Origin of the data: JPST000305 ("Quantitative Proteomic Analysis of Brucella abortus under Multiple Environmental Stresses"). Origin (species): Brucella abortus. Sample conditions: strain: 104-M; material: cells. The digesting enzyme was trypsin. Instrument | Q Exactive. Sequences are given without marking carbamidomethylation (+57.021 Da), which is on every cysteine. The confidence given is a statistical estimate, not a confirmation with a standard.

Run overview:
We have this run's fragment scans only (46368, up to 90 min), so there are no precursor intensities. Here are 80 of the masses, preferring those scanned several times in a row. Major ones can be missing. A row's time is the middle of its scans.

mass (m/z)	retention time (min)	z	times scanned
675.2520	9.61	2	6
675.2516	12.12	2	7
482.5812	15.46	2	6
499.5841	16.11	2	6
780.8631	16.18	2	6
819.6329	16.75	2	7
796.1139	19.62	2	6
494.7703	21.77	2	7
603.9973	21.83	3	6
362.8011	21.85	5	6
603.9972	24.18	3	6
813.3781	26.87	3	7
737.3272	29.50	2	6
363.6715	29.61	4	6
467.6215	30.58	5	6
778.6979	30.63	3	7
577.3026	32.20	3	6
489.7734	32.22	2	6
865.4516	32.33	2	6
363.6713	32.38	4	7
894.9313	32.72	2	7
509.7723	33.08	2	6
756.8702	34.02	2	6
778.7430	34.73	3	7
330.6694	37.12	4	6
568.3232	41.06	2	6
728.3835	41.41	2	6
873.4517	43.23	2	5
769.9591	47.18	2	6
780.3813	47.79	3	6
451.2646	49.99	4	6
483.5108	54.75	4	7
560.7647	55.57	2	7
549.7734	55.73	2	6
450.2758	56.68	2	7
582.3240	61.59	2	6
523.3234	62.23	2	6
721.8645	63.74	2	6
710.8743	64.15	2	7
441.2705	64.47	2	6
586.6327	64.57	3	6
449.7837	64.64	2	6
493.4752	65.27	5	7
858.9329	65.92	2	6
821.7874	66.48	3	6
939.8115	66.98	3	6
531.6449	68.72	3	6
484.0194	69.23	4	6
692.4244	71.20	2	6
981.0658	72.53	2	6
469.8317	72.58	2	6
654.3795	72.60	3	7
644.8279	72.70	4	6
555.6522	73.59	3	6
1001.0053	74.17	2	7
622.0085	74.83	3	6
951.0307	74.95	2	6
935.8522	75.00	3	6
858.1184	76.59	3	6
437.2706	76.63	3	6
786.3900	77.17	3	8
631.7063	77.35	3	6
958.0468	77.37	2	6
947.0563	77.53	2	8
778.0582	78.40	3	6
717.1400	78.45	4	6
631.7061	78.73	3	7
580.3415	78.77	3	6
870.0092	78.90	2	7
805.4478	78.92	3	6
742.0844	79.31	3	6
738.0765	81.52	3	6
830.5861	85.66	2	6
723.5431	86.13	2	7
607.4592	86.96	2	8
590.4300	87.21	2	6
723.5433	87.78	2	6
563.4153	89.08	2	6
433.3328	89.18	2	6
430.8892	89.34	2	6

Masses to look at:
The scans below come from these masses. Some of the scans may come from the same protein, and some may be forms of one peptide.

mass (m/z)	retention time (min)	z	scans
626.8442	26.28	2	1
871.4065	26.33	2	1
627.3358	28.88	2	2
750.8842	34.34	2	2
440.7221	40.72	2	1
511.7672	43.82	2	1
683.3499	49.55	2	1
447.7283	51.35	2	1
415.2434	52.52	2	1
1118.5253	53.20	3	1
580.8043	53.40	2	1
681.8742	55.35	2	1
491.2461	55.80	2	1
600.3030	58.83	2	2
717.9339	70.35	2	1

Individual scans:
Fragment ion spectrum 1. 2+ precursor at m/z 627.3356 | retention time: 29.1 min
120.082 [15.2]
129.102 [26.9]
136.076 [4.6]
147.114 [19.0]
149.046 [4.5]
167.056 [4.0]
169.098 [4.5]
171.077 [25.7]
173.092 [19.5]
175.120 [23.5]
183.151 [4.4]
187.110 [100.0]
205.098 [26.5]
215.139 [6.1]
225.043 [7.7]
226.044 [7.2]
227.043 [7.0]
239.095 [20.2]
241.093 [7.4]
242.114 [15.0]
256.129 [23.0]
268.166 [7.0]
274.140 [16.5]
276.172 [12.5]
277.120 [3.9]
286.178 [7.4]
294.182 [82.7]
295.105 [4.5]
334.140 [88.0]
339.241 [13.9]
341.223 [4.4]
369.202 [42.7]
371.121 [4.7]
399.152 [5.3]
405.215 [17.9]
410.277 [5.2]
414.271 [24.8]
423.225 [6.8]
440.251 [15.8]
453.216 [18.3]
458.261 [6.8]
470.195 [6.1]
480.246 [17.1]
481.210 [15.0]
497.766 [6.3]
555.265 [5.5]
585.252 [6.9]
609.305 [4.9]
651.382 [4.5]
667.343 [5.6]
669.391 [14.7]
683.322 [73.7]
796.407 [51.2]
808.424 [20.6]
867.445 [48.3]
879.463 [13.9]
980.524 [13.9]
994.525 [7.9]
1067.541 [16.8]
Ion assignments: [(175.120, "y1 +R"), (369.202, "y3 +GH"), (555.265, "y5 +AN(+0.98)"), (683.322, "y7 +GA"), (796.407, "y8 +L"), (867.445, "y9 +A"), (980.524, "y10 +L"), (173.092, "b2 +TA"), (274.140, "b3 +T"), (458.261, "b5 +LA"), (256.129, "b3-H2O"), (440.251, "b5-H2O"), (268.166, "int(ATL-H2O)"), (286.178, "int(ATL)")]
Matches:
1) TATLALGAAN(+0.98)GHR (confidence 0.98)
From: RepB, replication protein RepB (BruAb2_1139, Q576C6)

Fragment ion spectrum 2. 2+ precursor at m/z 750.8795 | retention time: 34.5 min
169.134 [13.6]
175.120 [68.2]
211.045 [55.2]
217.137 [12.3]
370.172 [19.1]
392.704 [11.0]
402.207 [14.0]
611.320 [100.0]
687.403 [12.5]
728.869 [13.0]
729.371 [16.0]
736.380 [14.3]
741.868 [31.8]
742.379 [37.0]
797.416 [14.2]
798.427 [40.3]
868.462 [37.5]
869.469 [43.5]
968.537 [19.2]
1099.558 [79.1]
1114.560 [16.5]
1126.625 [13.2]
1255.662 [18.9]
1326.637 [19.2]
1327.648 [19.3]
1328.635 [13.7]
Ion assignments: [(175.120, "y1 +R"), (1099.558, "y10"), (1255.662, "y11 +R"), (402.207, "b4"), (1114.560, "b11"), (1326.637, "b13 +PD"), (370.172, "y3-NH3"), (741.868, "parent-H2O++"), (742.379, "parent-NH3++"), (1327.648, "b13 iso1")]
Matches:
1) SASRPGSIWTAPDR (confidence 0.60)
2) anything else (confidence 0.40)
From: RepB, replication protein RepB (BruAb2_1139, Q576C6), if the peptide is right

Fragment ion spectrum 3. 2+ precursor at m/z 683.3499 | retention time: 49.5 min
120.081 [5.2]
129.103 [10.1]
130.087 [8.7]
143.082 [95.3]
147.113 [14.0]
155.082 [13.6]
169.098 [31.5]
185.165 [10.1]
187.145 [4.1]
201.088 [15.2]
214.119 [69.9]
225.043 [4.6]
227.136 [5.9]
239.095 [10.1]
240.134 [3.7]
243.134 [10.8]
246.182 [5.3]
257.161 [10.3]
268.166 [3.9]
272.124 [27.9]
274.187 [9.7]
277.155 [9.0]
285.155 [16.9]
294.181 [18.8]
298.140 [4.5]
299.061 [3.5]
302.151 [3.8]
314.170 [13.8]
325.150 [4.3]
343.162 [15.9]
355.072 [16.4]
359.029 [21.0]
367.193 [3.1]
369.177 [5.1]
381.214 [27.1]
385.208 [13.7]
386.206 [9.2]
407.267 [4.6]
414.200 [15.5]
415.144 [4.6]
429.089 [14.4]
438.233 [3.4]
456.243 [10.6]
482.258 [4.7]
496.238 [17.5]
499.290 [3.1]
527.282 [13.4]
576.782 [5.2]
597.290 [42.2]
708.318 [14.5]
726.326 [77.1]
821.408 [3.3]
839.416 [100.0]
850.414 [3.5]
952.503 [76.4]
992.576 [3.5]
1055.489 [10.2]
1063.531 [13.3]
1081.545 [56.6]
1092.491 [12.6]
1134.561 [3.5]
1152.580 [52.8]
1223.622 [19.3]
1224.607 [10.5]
Ion assignments: [(147.113, "y1 +K"), (294.181, "y2 +F"), (381.214, "y3 +S"), (496.238, "y4 +D"), (597.290, "y5 +T"), (726.326, "y6 +E"), (839.416, "y7 +I"), (952.503, "y8 +L"), (1081.545, "y9 +E"), (1152.580, "y10 +A"), (1223.622, "y11 +A"), (143.082, "b2 +AA"), (214.119, "b3 +A"), (285.155, "b4 +A"), (414.200, "b5 +E"), (527.282, "b6 +L"), (129.103, "y1-H2O"), (130.087, "y1-NH3"), (277.155, "y2-NH3"), (708.318, "y6-H2O"), (821.408, "y7-H2O"), (1063.531, "y9-H2O"), (1134.561, "y10-H2O"), (257.161, "a4"), (386.206, "a5"), (499.290, "a6"), (201.088, "int(AE)"), (243.134, "int(EL)"), (272.124, "int(AAE)"), (314.170, "int(AEL)"), (343.162, "int(AAAE)"), (385.208, "int(AAEL)"), (120.081, "imm F")]
Matches:
1) AAAAELIETDSFK (confidence 0.99)
From: RepB, replication protein RepB (BruAb2_1139, Q576C6)

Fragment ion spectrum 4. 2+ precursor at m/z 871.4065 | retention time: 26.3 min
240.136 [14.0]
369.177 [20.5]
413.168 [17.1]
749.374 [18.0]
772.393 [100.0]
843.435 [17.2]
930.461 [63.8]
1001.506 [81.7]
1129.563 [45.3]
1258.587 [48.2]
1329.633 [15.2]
Ion assignments: [(772.393, "y7"), (843.435, "y8 +A"), (930.461, "y9 +S"), (1001.506, "y10 +A"), (1129.563, "y11 +Q"), (1258.587, "y12 +E"), (1329.633, "y13 +A"), (749.374, "y15++ +PA"), (413.168, "b4"), (240.136, "int(PAA)"), (369.177, "int(EPAA)")]
Matches:
1) DEPAAEQASAPAENVSR (confidence 0.99)
From: RepB, replication protein RepB (BruAb2_1139, Q576C6)

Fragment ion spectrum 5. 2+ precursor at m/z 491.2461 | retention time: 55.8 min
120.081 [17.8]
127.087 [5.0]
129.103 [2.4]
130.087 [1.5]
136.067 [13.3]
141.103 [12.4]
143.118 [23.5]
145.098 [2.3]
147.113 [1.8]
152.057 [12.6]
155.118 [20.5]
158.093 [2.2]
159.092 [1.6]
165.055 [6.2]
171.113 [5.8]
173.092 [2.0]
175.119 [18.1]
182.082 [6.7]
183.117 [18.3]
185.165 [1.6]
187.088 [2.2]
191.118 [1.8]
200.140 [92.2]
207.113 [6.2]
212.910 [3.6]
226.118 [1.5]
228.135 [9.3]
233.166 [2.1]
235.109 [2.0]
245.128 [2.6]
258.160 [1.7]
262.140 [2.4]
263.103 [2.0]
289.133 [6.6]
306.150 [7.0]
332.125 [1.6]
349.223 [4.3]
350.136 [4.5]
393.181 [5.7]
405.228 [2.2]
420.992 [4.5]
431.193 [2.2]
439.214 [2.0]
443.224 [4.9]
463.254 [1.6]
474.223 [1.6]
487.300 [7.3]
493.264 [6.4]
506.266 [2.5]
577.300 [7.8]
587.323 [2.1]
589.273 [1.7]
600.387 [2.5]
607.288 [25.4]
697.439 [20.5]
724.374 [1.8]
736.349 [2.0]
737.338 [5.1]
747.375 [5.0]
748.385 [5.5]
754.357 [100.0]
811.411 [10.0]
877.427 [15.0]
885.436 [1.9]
Ion assignments: [(175.119, "y1 +R"), (405.228, "y3 +VM"), (607.288, "y5 +DS"), (754.357, "y6 +F"), (228.135, "b2 +NI"), (158.093, "y1-NH3"), (289.133, "y2-NH3"), (589.273, "y5-H2O"), (736.349, "y6-H2O"), (200.140, "a2"), (235.109, "int(FD-CO)"), (263.103, "int(FD)"), (332.125, "int(FDS-H2O)"), (350.136, "int(FDS)"), (120.081, "imm F")]
Matches:
1) NIFDSVMR (confidence 0.50)
2) anything else (confidence 0.50)
From: RepB, replication protein RepB (BruAb2_1139, Q576C6), if the peptide is right

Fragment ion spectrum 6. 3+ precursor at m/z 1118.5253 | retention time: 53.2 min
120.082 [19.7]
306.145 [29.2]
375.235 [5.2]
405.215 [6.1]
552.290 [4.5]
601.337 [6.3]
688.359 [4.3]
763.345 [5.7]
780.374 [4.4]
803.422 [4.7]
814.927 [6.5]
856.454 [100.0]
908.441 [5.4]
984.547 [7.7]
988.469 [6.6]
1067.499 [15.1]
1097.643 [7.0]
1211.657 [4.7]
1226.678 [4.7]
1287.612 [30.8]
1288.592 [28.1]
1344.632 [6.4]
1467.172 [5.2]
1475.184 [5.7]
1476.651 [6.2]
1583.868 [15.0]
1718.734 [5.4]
Ion assignments: [(375.235, "y3 +SLR"), (601.337, "y5 +PE"), (688.359, "y6 +S"), (856.454, "y8 +PA"), (984.547, "y9 +K"), (1097.643, "y10 +L"), (1226.678, "y11 +E"), (908.441, "y17++"), (988.469, "y18++ +C"), (1067.499, "y20++ +SA"), (1287.612, "y24++"), (1344.632, "y25++ +N"), (1475.184, "y27++ +FN"), (306.145, "b3 +TGF"), (405.215, "b4 +V"), (552.290, "b5 +F"), (780.374, "b7 +NN"), (763.345, "b7-NH3"), (120.082, "imm F")]
Matches:
1) TGFVFNNPNQTSACGCGESVELKPASPESLR (confidence 0.99)
From: HesB/YadR/YfhF family protein (BruAb1_0948, Q57DH2)

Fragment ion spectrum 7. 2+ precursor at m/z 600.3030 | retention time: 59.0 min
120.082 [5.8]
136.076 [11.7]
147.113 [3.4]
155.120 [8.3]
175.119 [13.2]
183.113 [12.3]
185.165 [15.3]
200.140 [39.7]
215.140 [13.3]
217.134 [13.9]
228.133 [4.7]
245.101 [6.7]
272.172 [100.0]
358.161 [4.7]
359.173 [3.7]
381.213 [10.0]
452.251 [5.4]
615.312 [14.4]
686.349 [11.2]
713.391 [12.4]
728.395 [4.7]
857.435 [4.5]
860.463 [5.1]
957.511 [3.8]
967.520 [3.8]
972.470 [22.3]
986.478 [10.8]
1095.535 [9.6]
Ion assignments: [(147.113, "y1 +K"), (381.213, "y3 +SF"), (452.251, "y4 +A"), (615.312, "y5 +Y"), (728.395, "y6 +L"), (857.435, "y7 +E"), (972.470, "y8 +D"), (228.133, "b2 +NL"), (200.140, "a2"), (358.161, "int(LDE)"), (120.082, "imm F"), (136.076, "imm Y")]
Matches:
1) NLDELYASFK (confidence 0.99)
From: RepB, replication protein RepB (BruAb2_1139, Q576C6)

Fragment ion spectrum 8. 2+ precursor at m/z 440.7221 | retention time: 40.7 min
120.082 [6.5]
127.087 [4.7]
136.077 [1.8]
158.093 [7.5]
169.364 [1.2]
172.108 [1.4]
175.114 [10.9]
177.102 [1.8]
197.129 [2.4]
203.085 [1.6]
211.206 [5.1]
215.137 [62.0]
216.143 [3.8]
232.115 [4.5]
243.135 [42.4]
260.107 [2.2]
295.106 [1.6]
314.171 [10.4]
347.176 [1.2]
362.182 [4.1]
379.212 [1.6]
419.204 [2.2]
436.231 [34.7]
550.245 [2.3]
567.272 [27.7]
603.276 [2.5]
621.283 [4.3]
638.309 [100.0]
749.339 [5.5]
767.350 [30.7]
Ion assignments: [(379.212, "y3 +FGR"), (436.231, "y4 +G"), (567.272, "y5 +M"), (638.309, "y6 +A"), (767.350, "y7 +E"), (243.135, "b2 +LE"), (314.171, "b3 +A"), (158.093, "y1-NH3"), (362.182, "y3-NH3"), (419.204, "y4-NH3"), (550.245, "y5-NH3"), (621.283, "y6-NH3"), (749.339, "y7-H2O"), (215.137, "a2"), (203.085, "int(AM)"), (260.107, "int(AMG)"), (120.082, "imm F")]
Matches:
1) LEAMGFGR (confidence 0.99)
From: RepB, replication protein RepB (BruAb2_1139, Q576C6)

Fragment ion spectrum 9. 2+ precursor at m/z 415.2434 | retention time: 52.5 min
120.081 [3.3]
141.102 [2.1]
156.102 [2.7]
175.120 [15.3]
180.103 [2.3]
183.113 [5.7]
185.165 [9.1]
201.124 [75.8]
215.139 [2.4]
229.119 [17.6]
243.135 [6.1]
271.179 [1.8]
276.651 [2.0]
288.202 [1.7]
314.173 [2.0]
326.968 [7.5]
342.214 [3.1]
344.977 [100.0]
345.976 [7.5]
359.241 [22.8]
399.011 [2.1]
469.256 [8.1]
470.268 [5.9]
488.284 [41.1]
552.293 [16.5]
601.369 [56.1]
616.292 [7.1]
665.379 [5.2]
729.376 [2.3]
Ion assignments: [(175.120, "y1 +R"), (288.202, "y2 +I"), (359.241, "y3 +A"), (488.284, "y4 +E"), (601.369, "y5 +L"), (229.119, "b2 +DL"), (271.179, "y2-NH3"), (342.214, "y3-NH3"), (201.124, "a2"), (215.139, "int(LE-CO)"), (243.135, "int(LE)"), (314.173, "int(LEA)")]
Matches:
1) DLLEAIR (confidence 0.60)
2) DIIEAIR (confidence 0.35)
Leucine and isoleucine cannot be told apart here.
From: RepB, replication protein RepB (BruAb2_1139, Q576C6)

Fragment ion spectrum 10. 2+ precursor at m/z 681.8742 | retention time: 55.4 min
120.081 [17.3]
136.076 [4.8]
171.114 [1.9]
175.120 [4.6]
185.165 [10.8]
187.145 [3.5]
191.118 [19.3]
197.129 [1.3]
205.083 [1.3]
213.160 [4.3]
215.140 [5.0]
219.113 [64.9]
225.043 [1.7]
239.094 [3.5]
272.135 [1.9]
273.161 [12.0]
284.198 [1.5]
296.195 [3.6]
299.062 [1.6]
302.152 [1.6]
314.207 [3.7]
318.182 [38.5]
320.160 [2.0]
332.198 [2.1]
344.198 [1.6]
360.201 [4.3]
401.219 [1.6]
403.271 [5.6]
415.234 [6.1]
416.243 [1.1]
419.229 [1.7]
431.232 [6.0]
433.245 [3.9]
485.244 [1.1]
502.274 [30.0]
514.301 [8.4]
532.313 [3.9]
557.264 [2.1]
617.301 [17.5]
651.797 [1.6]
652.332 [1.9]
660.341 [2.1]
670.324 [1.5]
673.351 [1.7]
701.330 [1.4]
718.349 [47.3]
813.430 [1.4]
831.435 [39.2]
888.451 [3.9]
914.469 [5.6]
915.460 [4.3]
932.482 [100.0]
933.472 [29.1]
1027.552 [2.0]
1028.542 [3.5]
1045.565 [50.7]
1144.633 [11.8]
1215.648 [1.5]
Ion assignments: [(175.120, "y1 +R"), (360.201, "y3 +AN"), (502.274, "y5 +AA"), (617.301, "y6 +D"), (718.349, "y7 +T"), (831.435, "y8 +L"), (932.482, "y9 +T"), (1045.565, "y10 +I"), (1144.633, "y11 +V"), (219.113, "b2 +FA"), (318.182, "b3 +V"), (532.313, "b5 +IT"), (272.135, "y2-NH3"), (485.244, "y5-NH3"), (813.430, "y8-H2O"), (914.469, "y9-H2O"), (915.460, "y9-NH3"), (1027.552, "y10-H2O"), (1028.542, "y10-NH3"), (514.301, "b5-H2O"), (191.118, "a2"), (171.114, "int(AV)"), (185.165, "int(VI-CO)"), (187.145, "int(IT-CO)"), (197.129, "int(IT-H2O)"), (213.160, "int(VI)"), (215.140, "int(IT)"), (284.198, "int(AVI)"), (296.195, "int(VIT-H2O)"), (314.207, "int(VIT)"), (120.081, "imm F")]
Matches:
1) FAVITLTDAAANR (confidence 0.99)
From: HesB/YadR/YfhF family protein (BruAb1_0948, Q57DH2)

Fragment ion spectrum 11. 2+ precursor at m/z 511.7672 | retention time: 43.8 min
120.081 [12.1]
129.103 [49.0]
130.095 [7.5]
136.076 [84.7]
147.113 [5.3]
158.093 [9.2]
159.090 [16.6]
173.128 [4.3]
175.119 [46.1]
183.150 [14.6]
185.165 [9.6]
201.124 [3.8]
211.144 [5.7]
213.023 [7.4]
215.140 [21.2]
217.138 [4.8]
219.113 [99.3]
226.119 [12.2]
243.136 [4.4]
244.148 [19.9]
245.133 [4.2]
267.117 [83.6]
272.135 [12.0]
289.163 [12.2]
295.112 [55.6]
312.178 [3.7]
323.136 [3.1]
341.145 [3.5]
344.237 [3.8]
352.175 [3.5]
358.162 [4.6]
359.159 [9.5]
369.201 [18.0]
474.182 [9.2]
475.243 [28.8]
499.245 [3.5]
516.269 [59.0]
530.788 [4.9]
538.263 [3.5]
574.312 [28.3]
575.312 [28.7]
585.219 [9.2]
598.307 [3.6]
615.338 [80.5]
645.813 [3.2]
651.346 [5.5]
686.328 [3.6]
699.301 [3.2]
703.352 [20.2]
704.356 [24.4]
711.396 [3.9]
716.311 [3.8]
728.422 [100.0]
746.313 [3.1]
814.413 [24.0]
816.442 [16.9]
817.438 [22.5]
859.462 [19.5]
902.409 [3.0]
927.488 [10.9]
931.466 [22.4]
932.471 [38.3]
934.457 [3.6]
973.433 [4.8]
Ion assignments: [(175.119, "y1 +R"), (312.178, "y2 +H"), (369.201, "y3 +G"), (516.269, "y4 +F"), (615.338, "y5 +V"), (728.422, "y6 +I"), (859.462, "y7 +M"), (295.112, "b2 +YM"), (158.093, "y1-NH3"), (352.175, "y3-NH3"), (499.245, "y4-NH3"), (598.307, "y5-NH3"), (711.396, "y6-NH3"), (267.117, "a2"), (217.138, "int(MI-CO)"), (245.133, "int(MI)"), (120.081, "imm F"), (136.076, "imm Y")]
Matches:
1) YMIVFGHR (confidence 0.99)
From: RepB, replication protein RepB (BruAb2_1139, Q576C6)
Further peaks fit a co-eluting peptide: IEDDKDLEVWNR (3+), giving b2 243.136, y2 289.163, b3 358.162, y3 475.243, y4 574.312, y5 703.352, b6 716.311, y6 816.442, y7 931.466

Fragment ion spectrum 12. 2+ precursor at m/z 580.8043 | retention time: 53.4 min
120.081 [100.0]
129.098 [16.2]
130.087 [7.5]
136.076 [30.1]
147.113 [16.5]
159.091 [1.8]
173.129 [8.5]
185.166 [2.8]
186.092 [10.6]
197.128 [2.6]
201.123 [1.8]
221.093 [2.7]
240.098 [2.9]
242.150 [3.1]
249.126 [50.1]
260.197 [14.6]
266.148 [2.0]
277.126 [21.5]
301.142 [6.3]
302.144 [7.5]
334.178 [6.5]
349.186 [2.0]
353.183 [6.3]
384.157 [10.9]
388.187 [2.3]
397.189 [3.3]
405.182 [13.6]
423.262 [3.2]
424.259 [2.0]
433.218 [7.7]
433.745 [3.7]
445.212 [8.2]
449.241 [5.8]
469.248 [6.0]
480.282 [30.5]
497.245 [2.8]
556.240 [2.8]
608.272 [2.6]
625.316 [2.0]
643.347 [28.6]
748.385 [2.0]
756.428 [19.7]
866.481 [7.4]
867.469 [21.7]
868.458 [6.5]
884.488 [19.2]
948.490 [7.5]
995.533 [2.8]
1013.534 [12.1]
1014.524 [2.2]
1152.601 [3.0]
Ion assignments: [(147.113, "y1 +K"), (260.197, "y2 +L"), (423.262, "y3 +Y"), (480.282, "y4 +G"), (643.347, "y5 +Y"), (756.428, "y6 +L"), (884.488, "y7 +Q"), (1013.534, "y8 +E"), (405.182, "b3 +FEQ"), (130.087, "y1-NH3"), (867.469, "y7-NH3"), (249.126, "a2"), (221.093, "int(YG)"), (242.150, "int(QL)"), (334.178, "int(LYG)"), (384.157, "int(YGY)"), (497.245, "int(LYGY)"), (120.081, "imm F"), (136.076, "imm Y")]
Matches:
1) FEQLYGYLK (confidence 0.99)
From: RepB, replication protein RepB (BruAb2_1139, Q576C6)

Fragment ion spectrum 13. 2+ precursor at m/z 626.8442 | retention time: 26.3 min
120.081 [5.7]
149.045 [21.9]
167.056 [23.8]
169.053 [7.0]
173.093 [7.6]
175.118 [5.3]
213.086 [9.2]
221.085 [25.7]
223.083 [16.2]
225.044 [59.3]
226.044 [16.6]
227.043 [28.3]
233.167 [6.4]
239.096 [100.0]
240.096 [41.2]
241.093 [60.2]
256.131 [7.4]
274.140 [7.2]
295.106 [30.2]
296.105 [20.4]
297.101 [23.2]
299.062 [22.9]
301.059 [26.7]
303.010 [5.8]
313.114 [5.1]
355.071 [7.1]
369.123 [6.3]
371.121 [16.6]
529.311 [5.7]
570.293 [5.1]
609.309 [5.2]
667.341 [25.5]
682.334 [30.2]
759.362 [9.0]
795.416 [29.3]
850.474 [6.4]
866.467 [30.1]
Against scan 1, this peptide measures about 0.98 Da lighter. Recurring here: that scan's b2, b3 and y1. Moved by the same mass: that scan's y7 to 682.334, y8 to 795.416, y9 to 866.467.
Ion assignments: [(175.118, "y1 +R"), (682.334, "y7"), (795.416, "y8 +L"), (866.467, "y9 +A"), (173.093, "b2 +TA"), (274.140, "b3 +T"), (256.131, "b3-H2O")]
Matches:
1) TATLALGAANGHR (confidence 0.99)
From: RepB, replication protein RepB (BruAb2_1139, Q576C6)

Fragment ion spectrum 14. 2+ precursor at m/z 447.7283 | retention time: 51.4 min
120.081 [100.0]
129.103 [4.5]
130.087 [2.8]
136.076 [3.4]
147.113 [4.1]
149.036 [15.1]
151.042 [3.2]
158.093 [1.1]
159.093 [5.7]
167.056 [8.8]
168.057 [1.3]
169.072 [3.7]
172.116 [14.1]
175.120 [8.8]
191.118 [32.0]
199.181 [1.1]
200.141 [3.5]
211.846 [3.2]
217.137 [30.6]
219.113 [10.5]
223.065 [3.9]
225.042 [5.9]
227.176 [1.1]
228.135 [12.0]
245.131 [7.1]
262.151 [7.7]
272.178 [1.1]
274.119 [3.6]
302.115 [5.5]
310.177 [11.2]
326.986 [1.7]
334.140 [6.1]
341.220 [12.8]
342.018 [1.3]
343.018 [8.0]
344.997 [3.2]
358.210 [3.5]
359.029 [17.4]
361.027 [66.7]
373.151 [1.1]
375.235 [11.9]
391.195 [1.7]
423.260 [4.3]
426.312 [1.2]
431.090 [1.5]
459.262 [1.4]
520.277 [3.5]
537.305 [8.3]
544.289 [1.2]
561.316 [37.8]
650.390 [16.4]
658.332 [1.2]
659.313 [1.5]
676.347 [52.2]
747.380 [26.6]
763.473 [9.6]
Ion assignments: [(175.120, "y1 +R"), (262.151, "y2 +S"), (375.235, "y3 +L"), (561.316, "y4 +W"), (676.347, "y5 +D"), (747.380, "y6 +A"), (219.113, "b2 +FA"), (334.140, "b3 +D"), (158.093, "y1-NH3"), (358.210, "y3-NH3"), (544.289, "y4-NH3"), (658.332, "y5-H2O"), (659.313, "y5-NH3"), (191.118, "a2"), (274.119, "int(DW-CO)"), (302.115, "int(DW)"), (373.151, "int(ADW)"), (120.081, "imm F"), (159.093, "imm W")]
Matches:
1) FADWLSR (confidence 0.99)
From: RepB, replication protein RepB (BruAb2_1139, Q576C6)
Further peaks fit a co-eluting peptide: MLINLYK (2+), giving y1 147.113, b2 245.131, y2 310.177, y3 423.260, y4 537.305, y5 650.390, y6 763.473

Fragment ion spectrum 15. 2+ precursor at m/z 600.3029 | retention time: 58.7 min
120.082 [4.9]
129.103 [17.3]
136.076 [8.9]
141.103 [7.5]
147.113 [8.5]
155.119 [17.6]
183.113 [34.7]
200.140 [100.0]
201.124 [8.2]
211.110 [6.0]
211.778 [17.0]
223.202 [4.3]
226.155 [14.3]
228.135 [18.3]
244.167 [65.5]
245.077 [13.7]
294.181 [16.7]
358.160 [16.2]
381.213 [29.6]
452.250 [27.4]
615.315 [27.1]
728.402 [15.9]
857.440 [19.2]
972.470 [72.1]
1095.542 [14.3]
The same precursor as scan 7 and at about the same time. Recurring here: scan 7's b2, y1, y3, y4, y5, y6, y7 and y8.
Ion assignments: [(147.113, "y1 +K"), (294.181, "y2 +F"), (381.213, "y3 +S"), (452.250, "y4 +A"), (615.315, "y5 +Y"), (728.402, "y6 +L"), (857.440, "y7 +E"), (972.470, "y8 +D"), (228.135, "b2 +NL"), (129.103, "y1-H2O"), (211.110, "b2-NH3"), (200.140, "a2"), (245.077, "int(DE)"), (358.160, "int(LDE)"), (120.082, "imm F"), (136.076, "imm Y")]
Matches:
1) NLDELYASFK (confidence 0.99)
From: RepB, replication protein RepB (BruAb2_1139, Q576C6)

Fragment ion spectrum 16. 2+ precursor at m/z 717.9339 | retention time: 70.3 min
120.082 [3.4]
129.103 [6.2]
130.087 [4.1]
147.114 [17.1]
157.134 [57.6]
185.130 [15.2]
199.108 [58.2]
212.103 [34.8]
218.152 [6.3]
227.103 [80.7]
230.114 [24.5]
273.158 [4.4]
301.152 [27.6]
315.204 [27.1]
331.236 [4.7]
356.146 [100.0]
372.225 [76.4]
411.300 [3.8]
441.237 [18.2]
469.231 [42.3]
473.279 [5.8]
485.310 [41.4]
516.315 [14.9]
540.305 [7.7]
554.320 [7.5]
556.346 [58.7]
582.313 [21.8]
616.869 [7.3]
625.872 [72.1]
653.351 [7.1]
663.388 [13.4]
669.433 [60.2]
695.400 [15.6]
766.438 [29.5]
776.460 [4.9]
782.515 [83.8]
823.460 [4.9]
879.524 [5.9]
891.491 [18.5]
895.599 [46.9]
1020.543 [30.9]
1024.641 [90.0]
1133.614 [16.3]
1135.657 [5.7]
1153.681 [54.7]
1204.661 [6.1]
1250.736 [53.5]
Ion assignments: [(147.114, "y1 +K"), (218.152, "y2 +A"), (315.204, "y3 +P"), (372.225, "y4 +G"), (485.310, "y5 +I"), (556.346, "y6 +A"), (669.433, "y7 +L"), (782.515, "y8 +L"), (895.599, "y9 +I"), (1024.641, "y10 +E"), (1153.681, "y11 +E"), (1250.736, "y12 +P"), (625.872, "y12++"), (185.130, "b2 +AI"), (653.351, "b6"), (766.438, "b7 +L"), (879.524, "b8 +L"), (129.103, "y1-H2O"), (130.087, "y1-NH3"), (616.869, "y12-H2O++"), (157.134, "a2"), (199.108, "int(PE-CO)"), (227.103, "int(PE)"), (356.146, "int(PEE)"), (411.300, "int(ILLA)"), (469.231, "int(IPEE)"), (582.313, "int(PEEIL)"), (695.400, "int(PEEILL)")]
Matches:
1) AIPEEILLAIGPAK (confidence 0.99)
From: RepB, replication protein RepB (BruAb2_1139, Q576C6)

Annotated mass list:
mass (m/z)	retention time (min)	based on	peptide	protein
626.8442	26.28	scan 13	TATLALGAANGHR	RepB, replication protein RepB (Q576C6)
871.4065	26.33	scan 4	DEPAAEQASAPAENVSR	RepB, replication protein RepB (Q576C6)
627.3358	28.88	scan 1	TATLALGAAN(+0.98)GHR	RepB, replication protein RepB (Q576C6)
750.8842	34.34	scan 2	SASRPGSIWTAPDR (uncertain)	RepB, replication protein RepB (Q576C6), if the peptide is right
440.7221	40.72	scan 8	LEAMGFGR	RepB, replication protein RepB (Q576C6)
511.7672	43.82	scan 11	YMIVFGHR	RepB, replication protein RepB (Q576C6)
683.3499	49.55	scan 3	AAAAELIETDSFK	RepB, replication protein RepB (Q576C6)
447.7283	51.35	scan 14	FADWLSR	RepB, replication protein RepB (Q576C6)
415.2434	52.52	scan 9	DLLEAIR (I or L uncertain)	RepB, replication protein RepB (Q576C6)
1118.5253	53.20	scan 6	TGFVFNNPNQTSACGCGESVELKPASPESLR	HesB/YadR/YfhF family protein (Q57DH2)
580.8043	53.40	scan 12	FEQLYGYLK	RepB, replication protein RepB (Q576C6)
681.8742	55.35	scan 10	FAVITLTDAAANR	HesB/YadR/YfhF family protein (Q57DH2)
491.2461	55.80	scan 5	NIFDSVMR (uncertain)	RepB, replication protein RepB (Q576C6), if the peptide is right
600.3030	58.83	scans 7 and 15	NLDELYASFK	RepB, replication protein RepB (Q576C6)
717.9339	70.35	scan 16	AIPEEILLAIGPAK	RepB, replication protein RepB (Q576C6)

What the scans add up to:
- Scans 1, 3, 4, 7, 8, 9, 11, 12, 13, 14, 15 and 16: 10 peptides of RepB, replication protein RepB (BruAb2_1139, Q576C6). These scans cover residues 13-29, 84-90, 110-117, 167-174, 197-210, 231-243, 251-259 and 295-324 of its 328 residues. Scans 2 and 5 may belong here too.
- Scans 6 and 10: 2 peptides of HesB/YadR/YfhF family protein (BruAb1_0948, Q57DH2). These scans cover residues 4-16 and 90-120 of its 126 residues.